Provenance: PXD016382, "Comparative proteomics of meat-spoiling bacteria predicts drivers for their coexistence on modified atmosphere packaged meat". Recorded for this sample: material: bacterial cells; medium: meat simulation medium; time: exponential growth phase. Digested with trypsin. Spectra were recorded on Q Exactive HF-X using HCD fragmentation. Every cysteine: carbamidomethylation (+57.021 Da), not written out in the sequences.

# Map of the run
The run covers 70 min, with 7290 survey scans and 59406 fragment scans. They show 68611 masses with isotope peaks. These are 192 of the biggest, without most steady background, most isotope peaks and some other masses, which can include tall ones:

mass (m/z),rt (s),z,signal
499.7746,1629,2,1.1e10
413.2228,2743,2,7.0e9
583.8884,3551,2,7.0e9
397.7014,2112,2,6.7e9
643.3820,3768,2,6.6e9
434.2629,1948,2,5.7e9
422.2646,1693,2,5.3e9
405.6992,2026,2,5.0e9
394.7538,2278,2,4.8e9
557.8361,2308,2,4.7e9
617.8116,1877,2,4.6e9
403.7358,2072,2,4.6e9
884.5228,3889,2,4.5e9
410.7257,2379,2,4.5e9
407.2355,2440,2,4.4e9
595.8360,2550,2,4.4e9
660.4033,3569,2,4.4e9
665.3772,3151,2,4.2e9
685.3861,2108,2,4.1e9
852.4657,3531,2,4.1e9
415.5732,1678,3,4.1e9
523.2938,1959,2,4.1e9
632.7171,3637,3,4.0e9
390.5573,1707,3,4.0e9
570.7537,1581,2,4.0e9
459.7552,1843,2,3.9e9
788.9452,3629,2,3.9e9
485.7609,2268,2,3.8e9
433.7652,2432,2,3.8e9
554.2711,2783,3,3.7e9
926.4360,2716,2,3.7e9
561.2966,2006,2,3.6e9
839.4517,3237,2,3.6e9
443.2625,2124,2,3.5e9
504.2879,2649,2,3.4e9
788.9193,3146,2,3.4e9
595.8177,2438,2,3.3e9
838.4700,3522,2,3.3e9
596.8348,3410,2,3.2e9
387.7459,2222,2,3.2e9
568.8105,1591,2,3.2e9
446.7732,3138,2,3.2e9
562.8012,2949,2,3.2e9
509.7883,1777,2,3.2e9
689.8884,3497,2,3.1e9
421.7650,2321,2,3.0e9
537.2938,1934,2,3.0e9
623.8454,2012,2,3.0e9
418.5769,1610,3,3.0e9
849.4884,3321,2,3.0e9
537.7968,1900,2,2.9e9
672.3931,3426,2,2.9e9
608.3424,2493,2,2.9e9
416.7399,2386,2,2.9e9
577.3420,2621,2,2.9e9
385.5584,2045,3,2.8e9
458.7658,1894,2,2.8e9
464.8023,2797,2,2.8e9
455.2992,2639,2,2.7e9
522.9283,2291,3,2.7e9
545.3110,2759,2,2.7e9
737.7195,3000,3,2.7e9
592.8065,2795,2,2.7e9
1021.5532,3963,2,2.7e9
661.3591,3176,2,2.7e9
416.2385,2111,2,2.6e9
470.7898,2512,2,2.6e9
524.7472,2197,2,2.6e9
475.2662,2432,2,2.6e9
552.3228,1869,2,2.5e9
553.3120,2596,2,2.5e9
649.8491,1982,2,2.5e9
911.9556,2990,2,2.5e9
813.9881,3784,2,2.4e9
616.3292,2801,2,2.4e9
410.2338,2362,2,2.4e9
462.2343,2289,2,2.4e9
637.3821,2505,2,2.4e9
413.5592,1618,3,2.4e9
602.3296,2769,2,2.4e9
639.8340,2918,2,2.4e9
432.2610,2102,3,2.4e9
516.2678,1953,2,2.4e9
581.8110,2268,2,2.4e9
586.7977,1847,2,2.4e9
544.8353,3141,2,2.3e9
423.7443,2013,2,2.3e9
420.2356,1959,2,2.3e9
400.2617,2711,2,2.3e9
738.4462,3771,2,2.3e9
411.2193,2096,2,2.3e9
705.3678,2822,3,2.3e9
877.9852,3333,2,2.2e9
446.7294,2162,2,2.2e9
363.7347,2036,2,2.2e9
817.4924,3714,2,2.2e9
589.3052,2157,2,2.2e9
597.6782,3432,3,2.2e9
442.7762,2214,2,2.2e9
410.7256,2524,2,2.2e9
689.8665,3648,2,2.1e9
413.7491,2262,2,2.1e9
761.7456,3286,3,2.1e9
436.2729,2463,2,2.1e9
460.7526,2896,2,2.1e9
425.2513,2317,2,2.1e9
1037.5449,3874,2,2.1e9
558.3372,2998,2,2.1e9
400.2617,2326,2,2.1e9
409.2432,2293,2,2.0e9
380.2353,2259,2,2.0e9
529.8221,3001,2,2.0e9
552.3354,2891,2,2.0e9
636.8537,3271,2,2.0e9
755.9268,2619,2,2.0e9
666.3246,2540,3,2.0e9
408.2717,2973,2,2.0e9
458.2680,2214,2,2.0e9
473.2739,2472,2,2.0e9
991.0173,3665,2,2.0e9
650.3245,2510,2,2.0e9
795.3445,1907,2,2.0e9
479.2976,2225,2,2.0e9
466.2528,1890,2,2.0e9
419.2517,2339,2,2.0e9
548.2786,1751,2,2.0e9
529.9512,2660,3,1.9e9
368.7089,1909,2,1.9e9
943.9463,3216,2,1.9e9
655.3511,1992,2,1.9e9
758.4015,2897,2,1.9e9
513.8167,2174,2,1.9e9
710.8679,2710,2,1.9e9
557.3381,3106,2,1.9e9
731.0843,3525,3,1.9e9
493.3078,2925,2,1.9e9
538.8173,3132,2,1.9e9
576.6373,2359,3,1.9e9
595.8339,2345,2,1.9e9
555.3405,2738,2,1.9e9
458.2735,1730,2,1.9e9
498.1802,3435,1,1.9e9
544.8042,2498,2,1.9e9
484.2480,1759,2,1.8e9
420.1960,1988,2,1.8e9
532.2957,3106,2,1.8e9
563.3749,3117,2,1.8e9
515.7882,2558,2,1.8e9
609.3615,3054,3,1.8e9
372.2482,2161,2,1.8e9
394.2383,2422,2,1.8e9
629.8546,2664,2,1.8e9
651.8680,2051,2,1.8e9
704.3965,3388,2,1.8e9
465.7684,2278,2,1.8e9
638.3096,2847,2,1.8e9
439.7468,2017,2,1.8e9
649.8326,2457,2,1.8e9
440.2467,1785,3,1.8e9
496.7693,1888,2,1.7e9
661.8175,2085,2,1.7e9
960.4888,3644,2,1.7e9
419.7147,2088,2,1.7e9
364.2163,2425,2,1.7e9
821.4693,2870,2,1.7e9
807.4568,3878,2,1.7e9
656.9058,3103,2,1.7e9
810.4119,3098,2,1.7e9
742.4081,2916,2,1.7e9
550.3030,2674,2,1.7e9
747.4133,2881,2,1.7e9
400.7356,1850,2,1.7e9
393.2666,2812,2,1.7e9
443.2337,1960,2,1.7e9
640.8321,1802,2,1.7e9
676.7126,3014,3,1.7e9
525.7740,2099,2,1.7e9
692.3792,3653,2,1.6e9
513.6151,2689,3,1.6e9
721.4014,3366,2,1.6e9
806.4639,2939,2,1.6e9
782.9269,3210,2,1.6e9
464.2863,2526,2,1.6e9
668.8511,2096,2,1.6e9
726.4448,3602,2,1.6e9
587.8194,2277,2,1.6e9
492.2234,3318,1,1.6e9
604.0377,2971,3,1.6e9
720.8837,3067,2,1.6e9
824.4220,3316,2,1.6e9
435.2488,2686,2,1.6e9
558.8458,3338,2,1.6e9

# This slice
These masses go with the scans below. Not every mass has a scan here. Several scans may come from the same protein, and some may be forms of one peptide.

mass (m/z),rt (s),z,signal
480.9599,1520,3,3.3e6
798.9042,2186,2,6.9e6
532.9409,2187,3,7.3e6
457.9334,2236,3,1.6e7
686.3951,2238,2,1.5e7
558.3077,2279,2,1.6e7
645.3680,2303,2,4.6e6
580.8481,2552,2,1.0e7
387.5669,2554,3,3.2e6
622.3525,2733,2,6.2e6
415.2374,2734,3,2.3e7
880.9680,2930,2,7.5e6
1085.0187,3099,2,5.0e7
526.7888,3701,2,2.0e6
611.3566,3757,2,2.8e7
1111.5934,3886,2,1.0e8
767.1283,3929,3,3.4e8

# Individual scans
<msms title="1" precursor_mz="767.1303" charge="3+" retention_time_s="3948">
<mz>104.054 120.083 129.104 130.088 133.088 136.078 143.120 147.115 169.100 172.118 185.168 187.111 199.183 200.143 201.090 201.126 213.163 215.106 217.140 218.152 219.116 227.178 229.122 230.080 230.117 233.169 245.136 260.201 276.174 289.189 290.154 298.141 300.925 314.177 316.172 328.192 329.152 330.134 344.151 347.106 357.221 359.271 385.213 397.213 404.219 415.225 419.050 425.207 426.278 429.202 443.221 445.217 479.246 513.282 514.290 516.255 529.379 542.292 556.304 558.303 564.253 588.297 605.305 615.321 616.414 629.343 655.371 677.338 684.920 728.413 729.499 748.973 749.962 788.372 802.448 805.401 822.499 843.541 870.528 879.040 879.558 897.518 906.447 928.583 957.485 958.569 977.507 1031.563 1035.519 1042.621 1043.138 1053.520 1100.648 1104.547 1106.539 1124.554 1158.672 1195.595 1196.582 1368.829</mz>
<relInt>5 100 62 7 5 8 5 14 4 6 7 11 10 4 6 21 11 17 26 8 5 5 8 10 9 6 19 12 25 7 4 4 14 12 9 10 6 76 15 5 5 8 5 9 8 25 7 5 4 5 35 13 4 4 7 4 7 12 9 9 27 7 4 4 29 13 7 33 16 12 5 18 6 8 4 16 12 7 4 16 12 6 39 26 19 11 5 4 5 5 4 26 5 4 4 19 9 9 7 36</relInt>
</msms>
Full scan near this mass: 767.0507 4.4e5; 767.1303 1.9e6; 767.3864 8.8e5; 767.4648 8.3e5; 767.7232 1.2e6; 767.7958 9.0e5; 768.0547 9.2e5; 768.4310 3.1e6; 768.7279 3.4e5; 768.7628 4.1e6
Rank 1: unassigned

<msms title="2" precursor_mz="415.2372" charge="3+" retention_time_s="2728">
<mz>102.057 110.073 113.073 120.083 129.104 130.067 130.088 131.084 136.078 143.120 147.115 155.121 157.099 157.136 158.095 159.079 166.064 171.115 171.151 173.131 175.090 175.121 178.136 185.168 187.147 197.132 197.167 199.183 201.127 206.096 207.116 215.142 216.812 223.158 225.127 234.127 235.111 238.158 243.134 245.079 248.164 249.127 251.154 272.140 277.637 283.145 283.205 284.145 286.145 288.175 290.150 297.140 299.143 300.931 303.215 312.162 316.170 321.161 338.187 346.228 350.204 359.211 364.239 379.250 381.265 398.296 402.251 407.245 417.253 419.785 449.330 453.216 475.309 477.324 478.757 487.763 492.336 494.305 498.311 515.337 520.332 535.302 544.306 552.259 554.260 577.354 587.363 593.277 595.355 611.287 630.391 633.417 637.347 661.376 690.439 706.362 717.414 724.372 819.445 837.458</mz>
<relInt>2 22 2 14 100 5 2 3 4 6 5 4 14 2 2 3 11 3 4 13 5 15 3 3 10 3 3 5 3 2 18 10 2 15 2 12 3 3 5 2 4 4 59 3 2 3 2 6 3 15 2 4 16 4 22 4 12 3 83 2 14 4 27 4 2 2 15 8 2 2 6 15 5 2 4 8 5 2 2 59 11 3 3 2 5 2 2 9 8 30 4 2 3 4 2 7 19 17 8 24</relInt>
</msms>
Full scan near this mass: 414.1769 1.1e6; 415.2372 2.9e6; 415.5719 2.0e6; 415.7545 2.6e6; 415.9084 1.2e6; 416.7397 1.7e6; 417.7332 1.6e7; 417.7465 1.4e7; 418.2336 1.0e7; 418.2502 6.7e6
Rank 1: GVLHLIGTDYR (0.99)
Protein: Uncharacterized protein (BTBSAS_80039, A0A1D2LHG5)
Fragment assignments: 129.10 is a(2)+, 338.19 is y(2)+, 251.15 is internal LH, 611.29 is y(5)+, 364.24 is internal LHL, 837.46 is y(7)+, 110.07 is imm(H), 724.37 is y(6)+, 175.12 is y(1)+, 453.22 is y(3)+, 223.16 is internal LH-CO, 157.10 is b(2)+, 520.33 is b(5)+, 593.28 is y(5)-H2O+, 487.76 is y(8)++, 407.25 is b(4)+, 819.45 is y(7)-H2O+, 706.36 is y(6)-H2O+, 143.12 is internal IG-CO, 554.26 is y(4)+, 492.34 is a(5)+, 136.08 is imm(Y), 379.25 is a(4)+, 297.14 is y(5)-H2O++, 478.76 is y(8)-H2O++, 321.16 is y(2)-NH3+, 544.31 is y(9)++, 171.12 is internal IG, 535.30 is y(9)-H2O++, 131.08 is internal GT-CO, 159.08 is internal GT, 477.32 is internal LHLI, 158.10 is y(1)-NH3+, 277.64 is y(4)++, 633.42 is b(6)+, 690.44 is b(7)+

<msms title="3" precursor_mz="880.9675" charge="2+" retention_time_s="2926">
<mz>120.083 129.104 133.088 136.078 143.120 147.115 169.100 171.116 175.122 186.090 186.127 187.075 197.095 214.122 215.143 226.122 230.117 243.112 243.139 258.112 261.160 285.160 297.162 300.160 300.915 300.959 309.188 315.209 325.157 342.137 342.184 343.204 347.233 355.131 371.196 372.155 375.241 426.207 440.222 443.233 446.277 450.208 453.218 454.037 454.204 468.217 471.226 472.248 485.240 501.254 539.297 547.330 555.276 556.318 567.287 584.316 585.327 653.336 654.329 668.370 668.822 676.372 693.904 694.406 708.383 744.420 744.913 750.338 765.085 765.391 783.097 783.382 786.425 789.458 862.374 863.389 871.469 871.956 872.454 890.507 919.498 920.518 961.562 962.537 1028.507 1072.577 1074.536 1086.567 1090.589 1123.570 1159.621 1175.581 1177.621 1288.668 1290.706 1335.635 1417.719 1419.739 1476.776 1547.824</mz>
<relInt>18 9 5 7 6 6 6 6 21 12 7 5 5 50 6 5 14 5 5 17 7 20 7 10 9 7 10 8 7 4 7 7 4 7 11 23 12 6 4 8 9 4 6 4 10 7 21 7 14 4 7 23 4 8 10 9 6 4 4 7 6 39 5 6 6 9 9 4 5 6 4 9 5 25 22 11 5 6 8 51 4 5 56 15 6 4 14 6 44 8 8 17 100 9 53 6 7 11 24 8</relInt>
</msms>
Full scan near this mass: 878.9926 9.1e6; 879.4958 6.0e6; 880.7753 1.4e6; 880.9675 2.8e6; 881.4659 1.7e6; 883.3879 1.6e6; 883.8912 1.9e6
Rank 1: VNAGELSEATIETATVR (0.99)
Protein: beta-N-acetylhexosaminidase (CNY62_00435, A0A1D2LK72)
Fragment assignments: 1177.62 is y(11)+, 1290.71 is y(12)+, 890.51 is y(8)+, 214.12 is b(2)+, 1090.59 is y(10)+, 676.37 is y(6)+, 789.46 is y(7)+, 1476.78 is y(14)+, 372.16 is internal NAGE, 547.33 is y(5)+, 471.23 is b(5)+, 175.12 is y(1)+, 285.16 is b(3)+, 258.11 is internal AGE, 375.24 is y(3)+, 186.09 is internal NA, 371.20 is internal AGEL, 454.20 is b(5)-NH3+, 300.16 is internal GEL, 567.29 is b(6)-NH3+, 584.32 is b(6)+, 446.28 is y(4)+, 1159.62 is y(11)-H2O+, 443.23 is a(5)+, 556.32 is a(6)+, 1547.82 is y(15)+, 872.45 is precursor-NH3++, 342.18 is b(4)+, 325.16 is b(4)-NH3+, 186.13 is a(2)+, 215.14 is internal TI, 871.96 is precursor-H2O++, 453.22 is b(5)-H2O+, 197.10 is b(2)-NH3+, 243.14 is internal EL, 243.11 is internal NAG, 187.08 is internal GE, 653.34 is b(7)-H2O+, 1072.58 is y(10)-H2O+
Probable co-eluting peptide: TAGIELTIVSNNNEER (2+), giving 230.12 is b(3)+, 343.20 is b(4)+, 472.25 is b(5)+, 862.37 is y(7)+, 1074.54 is y(9)+, 1175.58 is y(10)+, 1288.67 is y(11)+, 1417.72 is y(12)+

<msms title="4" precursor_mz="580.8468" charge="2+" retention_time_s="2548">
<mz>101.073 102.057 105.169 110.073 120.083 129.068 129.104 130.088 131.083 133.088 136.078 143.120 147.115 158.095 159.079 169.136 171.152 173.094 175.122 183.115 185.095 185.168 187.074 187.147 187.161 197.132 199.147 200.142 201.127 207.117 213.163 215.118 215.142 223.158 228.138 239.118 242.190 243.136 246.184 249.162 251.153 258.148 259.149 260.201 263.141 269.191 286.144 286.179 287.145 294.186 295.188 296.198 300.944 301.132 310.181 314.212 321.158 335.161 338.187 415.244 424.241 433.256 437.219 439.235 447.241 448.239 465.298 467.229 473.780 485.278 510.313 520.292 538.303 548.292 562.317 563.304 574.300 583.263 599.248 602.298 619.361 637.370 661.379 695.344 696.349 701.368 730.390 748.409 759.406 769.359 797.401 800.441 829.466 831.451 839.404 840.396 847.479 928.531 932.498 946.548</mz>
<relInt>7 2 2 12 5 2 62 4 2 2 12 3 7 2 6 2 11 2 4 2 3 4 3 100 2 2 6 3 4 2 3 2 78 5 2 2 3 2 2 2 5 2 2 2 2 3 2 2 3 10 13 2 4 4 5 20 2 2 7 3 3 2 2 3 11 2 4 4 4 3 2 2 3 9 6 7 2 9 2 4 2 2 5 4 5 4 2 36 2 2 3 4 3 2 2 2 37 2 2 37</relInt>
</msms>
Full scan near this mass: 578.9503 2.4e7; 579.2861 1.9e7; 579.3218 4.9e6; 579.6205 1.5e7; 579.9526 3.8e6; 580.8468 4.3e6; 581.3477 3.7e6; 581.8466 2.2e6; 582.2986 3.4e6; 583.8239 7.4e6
Rank 1: TLVVSLTHYK (0.99)
Protein: Uncharacterized protein (BTBSAS_80039, A0A1D2LHG5)
Fragment assignments: 187.15 is a(2)+, 215.14 is b(2)+, 129.10 is y(1)-H2O+, 847.48 is y(7)+, 946.55 is y(8)+, 748.41 is y(6)+, 314.21 is b(3)+, 136.08 is imm(Y), 110.07 is imm(H), 171.15 is internal VV-CO, 447.24 is y(3)+, 548.29 is y(4)+, 147.12 is y(1)+, 199.15 is internal VV, 310.18 is y(2)+, 661.38 is y(5)+, 201.13 is internal SL, 130.09 is y(1)-NH3+, 301.13 is internal HY, 473.78 is y(8)++, 185.17 is internal LV-CO, 439.24 is internal SLTH, 829.47 is y(7)-H2O+, 213.16 is internal LV, 424.24 is y(7)++, 928.53 is y(8)-H2O+, 296.20 is b(3)-H2O+, 183.12 is internal SL-H2O, 239.12 is internal TH, 286.18 is internal VVS, 197.13 is b(2)-H2O+

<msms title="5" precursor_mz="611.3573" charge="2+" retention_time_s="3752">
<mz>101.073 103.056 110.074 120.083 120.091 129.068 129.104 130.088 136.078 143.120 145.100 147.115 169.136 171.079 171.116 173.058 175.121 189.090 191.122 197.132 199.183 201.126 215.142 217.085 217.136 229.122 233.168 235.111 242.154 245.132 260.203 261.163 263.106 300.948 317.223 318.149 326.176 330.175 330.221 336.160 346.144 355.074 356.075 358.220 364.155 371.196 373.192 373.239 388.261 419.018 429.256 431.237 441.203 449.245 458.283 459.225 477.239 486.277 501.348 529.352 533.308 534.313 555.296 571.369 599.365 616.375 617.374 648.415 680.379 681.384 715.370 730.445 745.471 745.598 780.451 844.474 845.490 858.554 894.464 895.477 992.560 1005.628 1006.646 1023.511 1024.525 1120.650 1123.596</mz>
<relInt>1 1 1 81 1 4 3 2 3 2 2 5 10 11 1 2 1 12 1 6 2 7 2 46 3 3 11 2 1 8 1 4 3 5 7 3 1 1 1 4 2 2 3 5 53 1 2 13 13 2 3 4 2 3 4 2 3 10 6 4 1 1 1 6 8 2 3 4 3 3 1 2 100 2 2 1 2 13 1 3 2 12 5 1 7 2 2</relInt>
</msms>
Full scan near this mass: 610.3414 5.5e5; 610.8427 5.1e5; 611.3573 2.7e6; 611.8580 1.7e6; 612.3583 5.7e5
Rank 1: TDFLPFIAGIK (0.99)
Protein: beta-N-acetylhexosaminidase (CNY62_00435, A0A1D2LK72)
Fragment assignments: 745.47 is y(7)+, 120.08 is imm(F), 364.16 is b(3)+, 217.09 is b(2)+, 373.24 is y(7)++, 858.55 is y(8)+, 388.26 is y(4)+, 1005.63 is y(9)+, 189.09 is a(2)+, 233.17 is internal FL-CO, 486.28 is internal PFIAG, 599.37 is internal PFIAGI, 245.13 is internal PF, 317.22 is y(3)+, 501.35 is y(5)+, 358.22 is internal FLP, 147.12 is y(1)+, 261.16 is internal FL, 648.42 is y(6)+, 129.07 is internal AG, 336.16 is a(3)+, 217.14 is internal PF-CO, 429.26 is internal PFIA, 449.25 is a(4)+, 129.10 is y(1)-H2O+, 263.11 is internal DF, 477.24 is b(4)+, 235.11 is internal DF-CO, 130.09 is y(1)-NH3+, 346.14 is b(3)-H2O+, 1120.65 is y(10)+, 459.23 is b(4)-H2O+, 143.12 is internal GI-CO, 242.15 is internal IAG, 260.20 is y(2)+, 101.07 is internal AG-CO, 171.12 is internal GI

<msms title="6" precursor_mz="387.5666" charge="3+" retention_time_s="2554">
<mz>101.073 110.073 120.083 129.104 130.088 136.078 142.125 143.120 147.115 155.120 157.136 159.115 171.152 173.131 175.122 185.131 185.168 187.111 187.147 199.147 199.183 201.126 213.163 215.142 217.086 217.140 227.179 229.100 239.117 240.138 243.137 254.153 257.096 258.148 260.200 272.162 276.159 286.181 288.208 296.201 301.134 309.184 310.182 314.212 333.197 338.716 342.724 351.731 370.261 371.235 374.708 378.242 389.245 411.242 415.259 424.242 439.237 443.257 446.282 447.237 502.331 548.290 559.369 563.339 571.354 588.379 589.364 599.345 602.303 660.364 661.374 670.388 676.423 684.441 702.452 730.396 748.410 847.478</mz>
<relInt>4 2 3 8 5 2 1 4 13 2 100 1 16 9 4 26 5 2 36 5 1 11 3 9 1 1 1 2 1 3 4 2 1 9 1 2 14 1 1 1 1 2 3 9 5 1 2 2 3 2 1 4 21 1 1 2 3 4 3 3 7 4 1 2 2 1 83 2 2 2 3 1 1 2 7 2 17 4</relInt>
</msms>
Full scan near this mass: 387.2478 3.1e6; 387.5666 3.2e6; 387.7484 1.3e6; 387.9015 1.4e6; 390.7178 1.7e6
Same neutral mass as scan 4, in a different charge state and at about the same time. The peaks in common include that scan's y(1)+, y(2)+, y(3)+, y(4)+, y(5)+, y(6)+, y(7)+ and y(7)++.
Rank 1: TLVVSLTHYK (0.99)
Protein: Uncharacterized protein (BTBSAS_80039, A0A1D2LHG5)
Fragment assignments: 187.15 is a(2)+, 748.41 is y(6)+, 147.12 is y(1)+, 215.14 is b(2)+, 314.21 is b(3)+, 129.10 is y(1)-H2O+, 130.09 is y(1)-NH3+, 548.29 is y(4)+, 847.48 is y(7)+, 661.37 is y(5)+, 447.24 is y(3)+, 310.18 is y(2)+, 439.24 is internal SLTH, 136.08 is imm(Y), 110.07 is imm(H), 730.40 is y(6)-H2O+, 424.24 is y(7)++, 296.20 is b(3)-H2O+, 374.71 is y(6)++, 286.18 is internal VVS

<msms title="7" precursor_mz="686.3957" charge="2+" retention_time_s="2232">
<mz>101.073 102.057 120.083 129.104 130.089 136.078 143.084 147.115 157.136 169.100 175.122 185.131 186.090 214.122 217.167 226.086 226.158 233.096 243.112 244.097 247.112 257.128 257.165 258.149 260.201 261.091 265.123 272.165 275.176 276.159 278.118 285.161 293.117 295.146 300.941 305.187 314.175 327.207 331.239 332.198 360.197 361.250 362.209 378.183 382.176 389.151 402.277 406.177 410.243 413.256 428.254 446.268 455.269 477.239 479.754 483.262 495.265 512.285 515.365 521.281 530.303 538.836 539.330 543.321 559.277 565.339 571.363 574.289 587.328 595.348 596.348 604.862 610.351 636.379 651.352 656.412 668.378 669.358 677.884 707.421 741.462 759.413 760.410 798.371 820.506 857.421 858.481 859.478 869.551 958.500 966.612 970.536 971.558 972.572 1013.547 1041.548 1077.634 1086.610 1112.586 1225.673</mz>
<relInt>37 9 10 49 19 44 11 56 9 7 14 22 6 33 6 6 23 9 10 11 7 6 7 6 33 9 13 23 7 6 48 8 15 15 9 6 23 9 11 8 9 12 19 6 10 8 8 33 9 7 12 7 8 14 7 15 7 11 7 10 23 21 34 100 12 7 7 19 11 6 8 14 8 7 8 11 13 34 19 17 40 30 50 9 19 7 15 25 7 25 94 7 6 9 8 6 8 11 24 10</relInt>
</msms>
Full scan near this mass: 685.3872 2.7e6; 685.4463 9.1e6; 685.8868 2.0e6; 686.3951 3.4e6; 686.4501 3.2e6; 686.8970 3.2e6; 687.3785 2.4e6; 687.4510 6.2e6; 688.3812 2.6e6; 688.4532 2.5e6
Rank 1: YNQPKPEIAALK (0.99)
Protein: Uncharacterized protein (BTBSAS_80039, A0A1D2LHG5)
Fragment assignments: 966.61 is y(9)+, 147.12 is y(1)+, 129.10 is y(1)-H2O+, 278.12 is b(2)+, 136.08 is imm(Y), 741.46 is y(7)+, 101.07 is imm(Q), 539.33 is y(10)-NH3++, 260.20 is y(2)+, 406.18 is b(3)+, 1112.59 is b(10)+, 314.18 is internal EIA, 538.84 is y(10)-H2O++, 130.09 is y(1)-NH3+, 677.88 is precursor-NH3++, 604.86 is y(11)++, 331.24 is y(3)+, 1225.67 is b(11)+, 521.28 is b(9)++, 102.06 is imm(E), 261.09 is b(2)-NH3+, 402.28 is y(4)+, 1077.63 is y(10)-NH3+, 596.35 is y(11)-NH3++, 389.15 is b(3)-NH3+, 869.55 is y(8)+, 636.38 is internal PKPEIA, 515.37 is y(5)+, 857.42 is b(7)+, 565.34 is internal PKPEI, 1041.55 is b(9)+, 378.18 is a(3)+
Probable co-eluting peptide: AAAANIVPNTTGAAK (2+), giving 143.08 is b(2)+, 214.12 is b(3)+, 285.16 is b(4)+, 759.41 is y(8)+, 858.48 is y(9)+

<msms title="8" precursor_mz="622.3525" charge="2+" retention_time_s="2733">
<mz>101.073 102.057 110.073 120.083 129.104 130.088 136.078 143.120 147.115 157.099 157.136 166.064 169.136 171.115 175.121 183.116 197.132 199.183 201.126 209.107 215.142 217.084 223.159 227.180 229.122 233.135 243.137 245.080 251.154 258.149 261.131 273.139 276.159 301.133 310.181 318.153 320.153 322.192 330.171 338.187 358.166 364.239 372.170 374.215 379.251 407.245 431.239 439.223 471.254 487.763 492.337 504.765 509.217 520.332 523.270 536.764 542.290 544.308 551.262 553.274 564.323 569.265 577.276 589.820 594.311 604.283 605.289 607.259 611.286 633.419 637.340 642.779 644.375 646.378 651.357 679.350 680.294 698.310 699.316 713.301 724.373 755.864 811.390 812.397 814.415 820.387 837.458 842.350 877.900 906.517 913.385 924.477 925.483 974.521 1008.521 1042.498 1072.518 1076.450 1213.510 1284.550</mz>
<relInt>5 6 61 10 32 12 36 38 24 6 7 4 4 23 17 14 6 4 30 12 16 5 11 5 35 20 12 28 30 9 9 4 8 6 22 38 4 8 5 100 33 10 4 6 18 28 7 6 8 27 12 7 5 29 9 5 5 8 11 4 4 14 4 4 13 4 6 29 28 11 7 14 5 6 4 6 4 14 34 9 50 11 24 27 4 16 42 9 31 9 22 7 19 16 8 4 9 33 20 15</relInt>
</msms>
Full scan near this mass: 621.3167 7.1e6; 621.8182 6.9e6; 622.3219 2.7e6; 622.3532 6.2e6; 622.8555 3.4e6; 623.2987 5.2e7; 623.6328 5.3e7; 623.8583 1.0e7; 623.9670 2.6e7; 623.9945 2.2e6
Same neutral mass as scan 2, in a different charge state and at about the same time. The peaks in common include that scan's b(6)+, y(1)+, y(2)+, y(5)+, y(6)+, y(7)+, y(8)++ and y(9)++.
Rank 1: GVLHLIGTDYR (0.99)
Protein: Uncharacterized protein (BTBSAS_80039, A0A1D2LHG5)
Fragment assignments: 338.19 is y(2)+, 110.07 is imm(H), 724.37 is y(6)+, 837.46 is y(7)+, 136.08 is imm(Y), 129.10 is a(2)+, 520.33 is b(5)+, 407.25 is b(4)+, 611.29 is y(5)+, 487.76 is y(8)++, 379.25 is a(4)+, 175.12 is y(1)+, 974.52 is y(8)+, 492.34 is a(5)+, 633.42 is b(6)+, 364.24 is internal LHL, 906.52 is b(9)+, 544.31 is y(9)++, 157.10 is b(2)+
Probable co-eluting peptide: GIM[Oxidation]ILEGSDYK (2+), giving 147.12 is y(1)+, 171.12 is b(2)+, 310.18 is y(2)+, 318.15 is b(3)+, 431.24 is b(4)+, 569.27 is y(5)+, 698.31 is y(6)+, 811.39 is y(7)+, 924.48 is y(8)+

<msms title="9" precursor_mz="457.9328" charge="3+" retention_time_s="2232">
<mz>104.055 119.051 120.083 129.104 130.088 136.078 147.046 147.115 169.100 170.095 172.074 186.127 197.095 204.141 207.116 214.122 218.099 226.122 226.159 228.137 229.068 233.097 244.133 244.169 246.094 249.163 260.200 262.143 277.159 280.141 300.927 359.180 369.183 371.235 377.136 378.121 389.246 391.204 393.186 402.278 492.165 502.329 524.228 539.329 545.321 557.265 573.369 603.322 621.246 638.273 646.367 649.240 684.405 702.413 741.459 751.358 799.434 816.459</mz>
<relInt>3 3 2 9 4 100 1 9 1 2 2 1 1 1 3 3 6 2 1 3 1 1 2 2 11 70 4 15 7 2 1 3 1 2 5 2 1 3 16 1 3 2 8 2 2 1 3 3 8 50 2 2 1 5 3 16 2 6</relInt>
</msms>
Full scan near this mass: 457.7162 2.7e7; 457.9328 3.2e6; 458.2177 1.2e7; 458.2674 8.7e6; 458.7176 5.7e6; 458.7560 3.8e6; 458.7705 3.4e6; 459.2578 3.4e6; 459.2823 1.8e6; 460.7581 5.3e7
The same neutral mass as scan 7, at another charge and at about the same time. Shared peaks include scan 7's y(1)+, y(2)+, y(4)+ and y(7)+.
Rank 1: YNQPKPEIAALK (0.90)
Protein: Uncharacterized protein (BTBSAS_80039, A0A1D2LHG5)
Fragment assignments: 136.08 is imm(Y), 147.12 is y(1)+, 129.10 is y(1)-H2O+, 130.09 is y(1)-NH3+, 260.20 is y(2)+, 741.46 is y(7)+, 371.24 is y(7)++, 539.33 is y(10)-NH3++, 402.28 is y(4)+
Probable co-eluting peptide: YINMMDK (2+), giving 262.14 is y(2)+, 277.16 is b(2)+, 391.20 is b(3)+, 393.19 is y(3)+, 524.23 is y(4)+, 638.27 is y(5)+, 751.36 is y(6)+

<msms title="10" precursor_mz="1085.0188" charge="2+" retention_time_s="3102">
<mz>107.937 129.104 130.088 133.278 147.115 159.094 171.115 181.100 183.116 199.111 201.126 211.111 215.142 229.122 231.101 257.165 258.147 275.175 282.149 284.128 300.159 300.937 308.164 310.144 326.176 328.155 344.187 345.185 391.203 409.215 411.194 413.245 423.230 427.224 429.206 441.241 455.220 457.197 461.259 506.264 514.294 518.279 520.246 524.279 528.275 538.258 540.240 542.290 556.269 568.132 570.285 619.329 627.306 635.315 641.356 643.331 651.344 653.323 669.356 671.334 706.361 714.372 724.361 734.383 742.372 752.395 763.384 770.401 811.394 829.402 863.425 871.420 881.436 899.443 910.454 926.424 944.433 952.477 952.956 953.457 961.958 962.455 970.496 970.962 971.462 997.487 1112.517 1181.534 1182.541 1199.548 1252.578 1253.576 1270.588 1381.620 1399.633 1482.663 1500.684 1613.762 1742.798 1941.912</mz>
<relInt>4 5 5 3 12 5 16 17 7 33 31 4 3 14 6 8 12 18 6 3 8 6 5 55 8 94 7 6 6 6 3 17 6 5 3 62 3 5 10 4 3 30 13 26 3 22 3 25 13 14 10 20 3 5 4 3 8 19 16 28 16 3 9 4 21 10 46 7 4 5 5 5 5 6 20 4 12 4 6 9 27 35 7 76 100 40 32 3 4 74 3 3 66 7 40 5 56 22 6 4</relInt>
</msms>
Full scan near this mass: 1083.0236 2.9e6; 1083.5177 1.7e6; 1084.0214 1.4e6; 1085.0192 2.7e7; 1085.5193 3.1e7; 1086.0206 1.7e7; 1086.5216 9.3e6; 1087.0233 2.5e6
Rank 1: EVPTELTEASDSFGSTGWQK (0.99)
Protein: L-proline betaine and betonicine ABC transporter (Permease) (opuAB, A0A2X0RKQ5)
Fragment assignments: 971.46 is y(18)++ isotope, 328.16 is internal PTE, 970.96 is y(18)++, 1199.55 is y(11)+, 1270.59 is y(12)+, 441.24 is internal PTEL, 1500.68 is y(14)+, 310.14 is internal PTE-H2O, 763.38 is y(7)+, 997.49 is y(9)+, 1399.63 is y(13)+, 962.46 is y(18)-NH3++, 199.11 is internal PT, 1112.52 is y(10)+, 201.13 is a(2)+, 518.28 is y(4)+, 671.33 is internal PTELTE, 961.96 is y(18)-H2O++, 542.29 is internal PTELT, 538.26 is b(5)-H2O+, 1613.76 is y(15)+, 619.33 is y(5)+, 910.45 is y(8)+, 275.18 is y(2)+, 181.10 is internal PT-H2O, 171.12 is internal PT-CO, 706.36 is y(6)+, 669.36 is b(6)+, 229.12 is b(2)+, 556.27 is b(5)+, 258.15 is y(2)-NH3+, 147.12 is y(1)+, 752.40 is b(7)-H2O+, 461.26 is y(3)+, 651.34 is b(6)-H2O+, 326.18 is b(3)+, 257.17 is y(2)-H2O+, 344.19 is internal TEL, 1381.62 is y(13)-H2O+, 770.40 is b(7)+, 899.44 is b(8)+, 1742.80 is y(16)+, 409.22 is b(4)-H2O+, 231.10 is internal TE, 159.09 is imm(W), 427.22 is b(4)+, 129.10 is y(1)-H2O+, 130.09 is y(1)-NH3+, 881.44 is b(8)-H2O+, 1482.66 is y(14)-H2O+, 308.16 is b(3)-H2O+, 641.36 is a(6)+, 211.11 is b(2)-H2O+, 952.48 is b(9)-H2O+, 1182.54 is y(11)-H2O+ isotope, 1253.58 is y(12)-H2O+ isotope, 215.14 is internal LT, 528.28 is a(5)+, 1252.58 is y(12)-H2O+, 1181.53 is y(11)-H2O+

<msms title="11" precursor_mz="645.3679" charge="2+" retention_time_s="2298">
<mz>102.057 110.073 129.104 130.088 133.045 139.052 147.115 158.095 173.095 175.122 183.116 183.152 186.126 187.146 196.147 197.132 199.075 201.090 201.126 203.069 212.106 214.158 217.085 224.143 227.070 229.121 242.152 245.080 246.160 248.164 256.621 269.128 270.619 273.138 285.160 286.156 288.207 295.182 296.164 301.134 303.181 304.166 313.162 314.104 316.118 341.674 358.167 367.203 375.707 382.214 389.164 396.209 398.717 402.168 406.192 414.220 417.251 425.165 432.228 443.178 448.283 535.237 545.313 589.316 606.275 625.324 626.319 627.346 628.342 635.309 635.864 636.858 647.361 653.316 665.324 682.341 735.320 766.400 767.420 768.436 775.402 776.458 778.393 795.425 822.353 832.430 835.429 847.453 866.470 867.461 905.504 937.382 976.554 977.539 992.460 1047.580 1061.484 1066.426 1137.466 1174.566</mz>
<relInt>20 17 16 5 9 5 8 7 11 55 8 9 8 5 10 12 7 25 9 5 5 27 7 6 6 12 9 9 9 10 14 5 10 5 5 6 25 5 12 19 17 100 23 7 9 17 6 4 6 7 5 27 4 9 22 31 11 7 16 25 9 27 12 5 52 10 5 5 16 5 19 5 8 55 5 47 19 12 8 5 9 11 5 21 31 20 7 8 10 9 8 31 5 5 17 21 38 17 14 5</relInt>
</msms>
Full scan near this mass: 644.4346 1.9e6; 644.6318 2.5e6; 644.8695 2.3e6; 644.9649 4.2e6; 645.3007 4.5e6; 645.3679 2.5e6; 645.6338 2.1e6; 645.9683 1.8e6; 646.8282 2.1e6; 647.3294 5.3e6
Rank 1: not identified

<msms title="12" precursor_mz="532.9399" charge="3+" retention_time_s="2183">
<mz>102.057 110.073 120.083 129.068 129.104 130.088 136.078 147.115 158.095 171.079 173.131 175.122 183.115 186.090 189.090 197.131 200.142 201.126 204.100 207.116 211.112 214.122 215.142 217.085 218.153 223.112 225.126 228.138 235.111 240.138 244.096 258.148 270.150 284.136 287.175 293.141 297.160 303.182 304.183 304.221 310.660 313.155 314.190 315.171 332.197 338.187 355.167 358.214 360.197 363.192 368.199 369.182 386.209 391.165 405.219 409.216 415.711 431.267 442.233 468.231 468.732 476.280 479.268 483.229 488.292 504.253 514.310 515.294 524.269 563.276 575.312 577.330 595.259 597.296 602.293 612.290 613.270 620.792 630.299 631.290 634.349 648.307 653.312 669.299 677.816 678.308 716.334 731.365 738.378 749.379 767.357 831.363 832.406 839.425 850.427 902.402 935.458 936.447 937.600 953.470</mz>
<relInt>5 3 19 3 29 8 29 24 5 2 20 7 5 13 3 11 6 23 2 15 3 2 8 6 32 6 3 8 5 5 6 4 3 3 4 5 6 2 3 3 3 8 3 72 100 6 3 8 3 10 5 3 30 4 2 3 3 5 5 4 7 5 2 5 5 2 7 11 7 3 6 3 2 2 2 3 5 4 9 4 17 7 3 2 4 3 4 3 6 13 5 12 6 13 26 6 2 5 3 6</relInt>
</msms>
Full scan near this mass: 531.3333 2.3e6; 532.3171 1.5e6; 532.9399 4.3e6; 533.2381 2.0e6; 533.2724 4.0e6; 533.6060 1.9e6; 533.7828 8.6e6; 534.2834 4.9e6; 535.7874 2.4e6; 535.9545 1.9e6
Rank 1: EKDQFVTDGTLSEK (0.98)
Protein: Uncharacterized protein (BTBSAS_80039, A0A1D2LHG5)
Fragment assignments: 129.10 is y(1)-H2O+, 850.43 is y(8)+, 147.12 is y(1)+, 120.08 is imm(F), 634.35 is y(6)+, 749.38 is y(7)+, 363.19 is y(3)+, 630.30 is b(5)-H2O+, 130.09 is y(1)-NH3+, 648.31 is b(5)+, 240.14 is b(2)-H2O+, 476.28 is y(4)+, 483.23 is b(4)-H2O+, 102.06 is a(1)+, 258.15 is b(2)+, 355.17 is b(3)-H2O+, 577.33 is y(5)+, 731.37 is y(7)-H2O+, 415.71 is b(7)-H2O++
Probable co-eluting peptide: YADGSYFDK (2+), giving 235.11 is b(2)+, 409.22 is y(3)+, 716.33 is y(6)+, 831.36 is y(7)+, 902.40 is y(8)+

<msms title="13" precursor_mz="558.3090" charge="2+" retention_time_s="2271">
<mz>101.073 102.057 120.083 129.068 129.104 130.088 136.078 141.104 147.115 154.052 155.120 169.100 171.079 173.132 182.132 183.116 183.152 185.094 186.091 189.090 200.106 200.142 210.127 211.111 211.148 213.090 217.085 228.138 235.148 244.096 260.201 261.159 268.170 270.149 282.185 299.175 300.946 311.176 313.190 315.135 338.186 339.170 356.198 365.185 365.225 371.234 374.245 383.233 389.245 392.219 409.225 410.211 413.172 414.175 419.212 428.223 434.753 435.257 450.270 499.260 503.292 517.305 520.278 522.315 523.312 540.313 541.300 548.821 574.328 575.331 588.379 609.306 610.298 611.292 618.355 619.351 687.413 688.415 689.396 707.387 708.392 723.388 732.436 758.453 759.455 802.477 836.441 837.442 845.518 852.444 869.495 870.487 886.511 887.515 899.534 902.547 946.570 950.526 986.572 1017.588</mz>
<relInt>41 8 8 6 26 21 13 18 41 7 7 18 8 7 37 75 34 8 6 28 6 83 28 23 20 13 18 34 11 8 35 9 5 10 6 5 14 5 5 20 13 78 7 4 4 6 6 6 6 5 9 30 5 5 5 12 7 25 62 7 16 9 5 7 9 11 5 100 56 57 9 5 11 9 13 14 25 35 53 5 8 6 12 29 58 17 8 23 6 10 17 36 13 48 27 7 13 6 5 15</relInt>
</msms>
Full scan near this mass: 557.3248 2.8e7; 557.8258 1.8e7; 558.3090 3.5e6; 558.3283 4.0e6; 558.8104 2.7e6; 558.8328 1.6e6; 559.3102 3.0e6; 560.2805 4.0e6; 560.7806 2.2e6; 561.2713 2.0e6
Rank 1: SEPLATGLAEK (0.98)
Protein: Uncharacterized protein (BTBSAS_80039, A0A1D2LHG5)
Fragment assignments: 450.27 is y(9)++, 689.40 is y(7)+, 147.12 is y(1)+, 189.09 is a(2)+, 899.53 is y(9)+, 129.10 is y(1)-H2O+, 130.09 is y(1)-NH3+, 217.09 is b(2)+, 802.48 is y(8)+, 618.36 is y(6)+, 517.31 is y(5)+, 102.06 is imm(E)

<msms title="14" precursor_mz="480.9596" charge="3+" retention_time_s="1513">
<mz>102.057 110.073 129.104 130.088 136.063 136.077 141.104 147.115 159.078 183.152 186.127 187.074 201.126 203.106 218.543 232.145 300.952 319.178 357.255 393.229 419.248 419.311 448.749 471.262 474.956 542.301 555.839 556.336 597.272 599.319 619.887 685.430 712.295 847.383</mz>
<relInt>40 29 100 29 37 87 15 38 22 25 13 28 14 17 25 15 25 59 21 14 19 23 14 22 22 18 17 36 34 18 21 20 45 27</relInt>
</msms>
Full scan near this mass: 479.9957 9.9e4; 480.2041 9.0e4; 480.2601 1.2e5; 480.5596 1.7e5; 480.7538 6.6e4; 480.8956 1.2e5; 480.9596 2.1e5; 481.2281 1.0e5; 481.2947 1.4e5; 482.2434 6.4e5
Rank 1: TTKPINTAEKPIK (0.90)
Protein: beta-N-acetylhexosaminidase (CNY62_00435, A0A1D2LK72)
Fragment assignments: 129.10 is y(1)-H2O+, 102.06 is imm(E), 147.12 is y(1)+, 130.09 is y(1)-NH3+, 474.96 is precursor-H2O+++, 357.26 is y(3)+, 619.89 is y(11)++, 685.43 is y(6)+, 203.11 is b(2)+, 555.84 is y(10)++

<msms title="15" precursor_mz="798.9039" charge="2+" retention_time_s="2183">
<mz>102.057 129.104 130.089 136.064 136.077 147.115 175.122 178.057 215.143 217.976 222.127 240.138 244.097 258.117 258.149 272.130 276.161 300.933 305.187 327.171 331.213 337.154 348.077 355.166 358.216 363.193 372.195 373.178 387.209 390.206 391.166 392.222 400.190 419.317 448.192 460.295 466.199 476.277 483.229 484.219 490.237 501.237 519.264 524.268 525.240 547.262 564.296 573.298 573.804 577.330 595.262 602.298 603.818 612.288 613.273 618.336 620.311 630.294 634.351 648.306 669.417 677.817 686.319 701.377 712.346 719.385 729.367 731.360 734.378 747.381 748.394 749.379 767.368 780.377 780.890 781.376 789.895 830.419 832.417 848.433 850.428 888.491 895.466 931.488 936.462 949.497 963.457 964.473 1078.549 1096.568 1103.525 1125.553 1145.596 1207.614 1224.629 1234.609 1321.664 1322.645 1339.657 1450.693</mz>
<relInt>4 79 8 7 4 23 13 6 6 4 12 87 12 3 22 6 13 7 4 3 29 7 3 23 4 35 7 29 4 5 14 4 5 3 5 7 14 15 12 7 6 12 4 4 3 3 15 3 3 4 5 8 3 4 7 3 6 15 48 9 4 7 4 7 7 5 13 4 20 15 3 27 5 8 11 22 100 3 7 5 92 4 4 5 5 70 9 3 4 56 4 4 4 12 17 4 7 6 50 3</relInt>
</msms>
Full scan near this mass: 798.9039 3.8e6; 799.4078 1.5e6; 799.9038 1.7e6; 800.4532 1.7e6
Same neutral mass as scan 12, in a different charge state and at about the same time. Shared peaks include scan 12's b(5)+, y(1)+, y(3)+, y(4)+, y(5)+, y(6)+, y(7)+ and y(8)+.
Rank 1: EKDQFVTDGTLSEK (0.99)
Protein: Uncharacterized protein (BTBSAS_80039, A0A1D2LHG5)
Fragment assignments: 789.90 is precursor-H2O++, 850.43 is y(8)+, 240.14 is b(2)-H2O+, 129.10 is y(1)-H2O+, 949.50 is y(9)+, 1096.57 is y(10)+, 1339.66 is y(12)+, 634.35 is y(6)+, 363.19 is y(3)+, 373.18 is b(3)+, 749.38 is y(7)+, 355.17 is b(3)-H2O+, 147.12 is y(1)+, 258.15 is b(2)+, 734.38 is y(13)++, 1224.63 is y(11)+, 630.29 is b(5)-H2O+, 476.28 is y(4)+, 747.38 is b(6)+, 391.17 is internal DQF, 729.37 is b(6)-H2O+, 276.16 is y(2)+, 244.10 is internal DQ, 501.24 is b(4)+, 483.23 is b(4)-H2O+, 648.31 is b(5)+, 963.46 is b(8)+, 130.09 is y(1)-NH3+, 832.42 is y(8)-H2O+, 372.20 is internal KDQ, 215.14 is internal TL, 620.31 is a(5)+, 490.24 is internal DQFV, 719.39 is a(6)+, 931.49 is y(9)-H2O+, 848.43 is b(7)+, 577.33 is y(5)+, 519.26 is internal KDQF, 1234.61 is b(11)+, 1103.53 is b(10)-H2O+, 1078.55 is y(10)-H2O+, 102.06 is a(1)+, 603.82 is y(11)-H2O++, 1450.69 is b(13)+, 830.42 is b(7)-H2O+

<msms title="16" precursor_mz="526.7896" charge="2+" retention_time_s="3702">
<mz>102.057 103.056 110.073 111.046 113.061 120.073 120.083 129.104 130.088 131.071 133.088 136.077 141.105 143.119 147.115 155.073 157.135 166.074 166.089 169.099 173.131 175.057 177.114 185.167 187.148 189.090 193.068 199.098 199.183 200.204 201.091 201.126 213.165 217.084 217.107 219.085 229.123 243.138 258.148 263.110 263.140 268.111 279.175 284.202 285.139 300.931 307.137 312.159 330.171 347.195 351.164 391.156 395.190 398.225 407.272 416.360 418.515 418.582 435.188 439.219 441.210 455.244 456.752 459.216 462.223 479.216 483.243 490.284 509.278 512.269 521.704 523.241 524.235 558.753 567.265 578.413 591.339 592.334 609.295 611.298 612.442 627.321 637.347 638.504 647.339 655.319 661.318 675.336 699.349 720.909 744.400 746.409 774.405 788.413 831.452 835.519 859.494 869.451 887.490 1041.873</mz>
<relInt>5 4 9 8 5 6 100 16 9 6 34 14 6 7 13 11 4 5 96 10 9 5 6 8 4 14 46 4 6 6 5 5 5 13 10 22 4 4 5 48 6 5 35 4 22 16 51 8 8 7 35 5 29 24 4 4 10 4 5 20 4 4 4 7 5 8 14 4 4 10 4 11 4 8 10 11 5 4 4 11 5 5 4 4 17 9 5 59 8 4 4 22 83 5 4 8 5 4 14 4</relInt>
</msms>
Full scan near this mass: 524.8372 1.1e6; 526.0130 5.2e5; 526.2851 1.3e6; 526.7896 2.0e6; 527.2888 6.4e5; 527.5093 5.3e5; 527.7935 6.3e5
Rank 1: FHLGGYVLF (0.99)
Protein: beta-N-acetylhexosaminidase (CNY62_00435, A0A1D2LK72)
Fragment assignments: 120.08 is imm(F), 166.09 is y(1)+, 774.41 is b(7)+, 675.34 is b(6)+, 279.18 is y(2)+, 398.23 is b(3)+, 746.41 is a(7)+, 285.14 is b(2)+, 647.34 is a(6)+, 136.08 is imm(Y), 887.49 is b(8)+, 512.27 is b(5)+, 110.07 is imm(H), 859.49 is a(8)+, 455.24 is b(4)+

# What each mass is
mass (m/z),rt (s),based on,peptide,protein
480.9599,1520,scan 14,TTKPINTAEKPIK,beta-N-acetylhexosaminidase (A0A1D2LK72)
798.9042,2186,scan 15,EKDQFVTDGTLSEK,Uncharacterized protein (A0A1D2LHG5)
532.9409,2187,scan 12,EKDQFVTDGTLSEK,Uncharacterized protein (A0A1D2LHG5)
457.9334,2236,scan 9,YNQPKPEIAALK,Uncharacterized protein (A0A1D2LHG5)
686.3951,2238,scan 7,YNQPKPEIAALK,Uncharacterized protein (A0A1D2LHG5)
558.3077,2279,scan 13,SEPLATGLAEK,Uncharacterized protein (A0A1D2LHG5)
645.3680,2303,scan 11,no label,-
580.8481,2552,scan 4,TLVVSLTHYK,Uncharacterized protein (A0A1D2LHG5)
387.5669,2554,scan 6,TLVVSLTHYK,Uncharacterized protein (A0A1D2LHG5)
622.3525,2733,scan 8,GVLHLIGTDYR,Uncharacterized protein (A0A1D2LHG5)
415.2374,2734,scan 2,GVLHLIGTDYR,Uncharacterized protein (A0A1D2LHG5)
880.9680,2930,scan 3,VNAGELSEATIETATVR,beta-N-acetylhexosaminidase (A0A1D2LK72)
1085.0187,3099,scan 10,EVPTELTEASDSFGSTGWQK,opuAB
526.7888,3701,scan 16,FHLGGYVLF,beta-N-acetylhexosaminidase (A0A1D2LK72)
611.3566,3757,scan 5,TDFLPFIAGIK,beta-N-acetylhexosaminidase (A0A1D2LK72)
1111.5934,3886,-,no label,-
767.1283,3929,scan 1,no label,-

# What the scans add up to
- Scans 2, 4, 6, 7, 8, 9, 12, 13 and 15: 5 peptides of Uncharacterized protein (BTBSAS_80039, A0A1D2LHG5). These scans cover residues 46-56, 65-74, 82-92, 134-147 and 181-192 of its 209 residues.
- Scans 3, 5, 14 and 16: 4 peptides of beta-N-acetylhexosaminidase (CNY62_00435, A0A1D2LK72). These scans cover residues 32-44, 95-103, 265-275 and 364-380 of its 395 residues.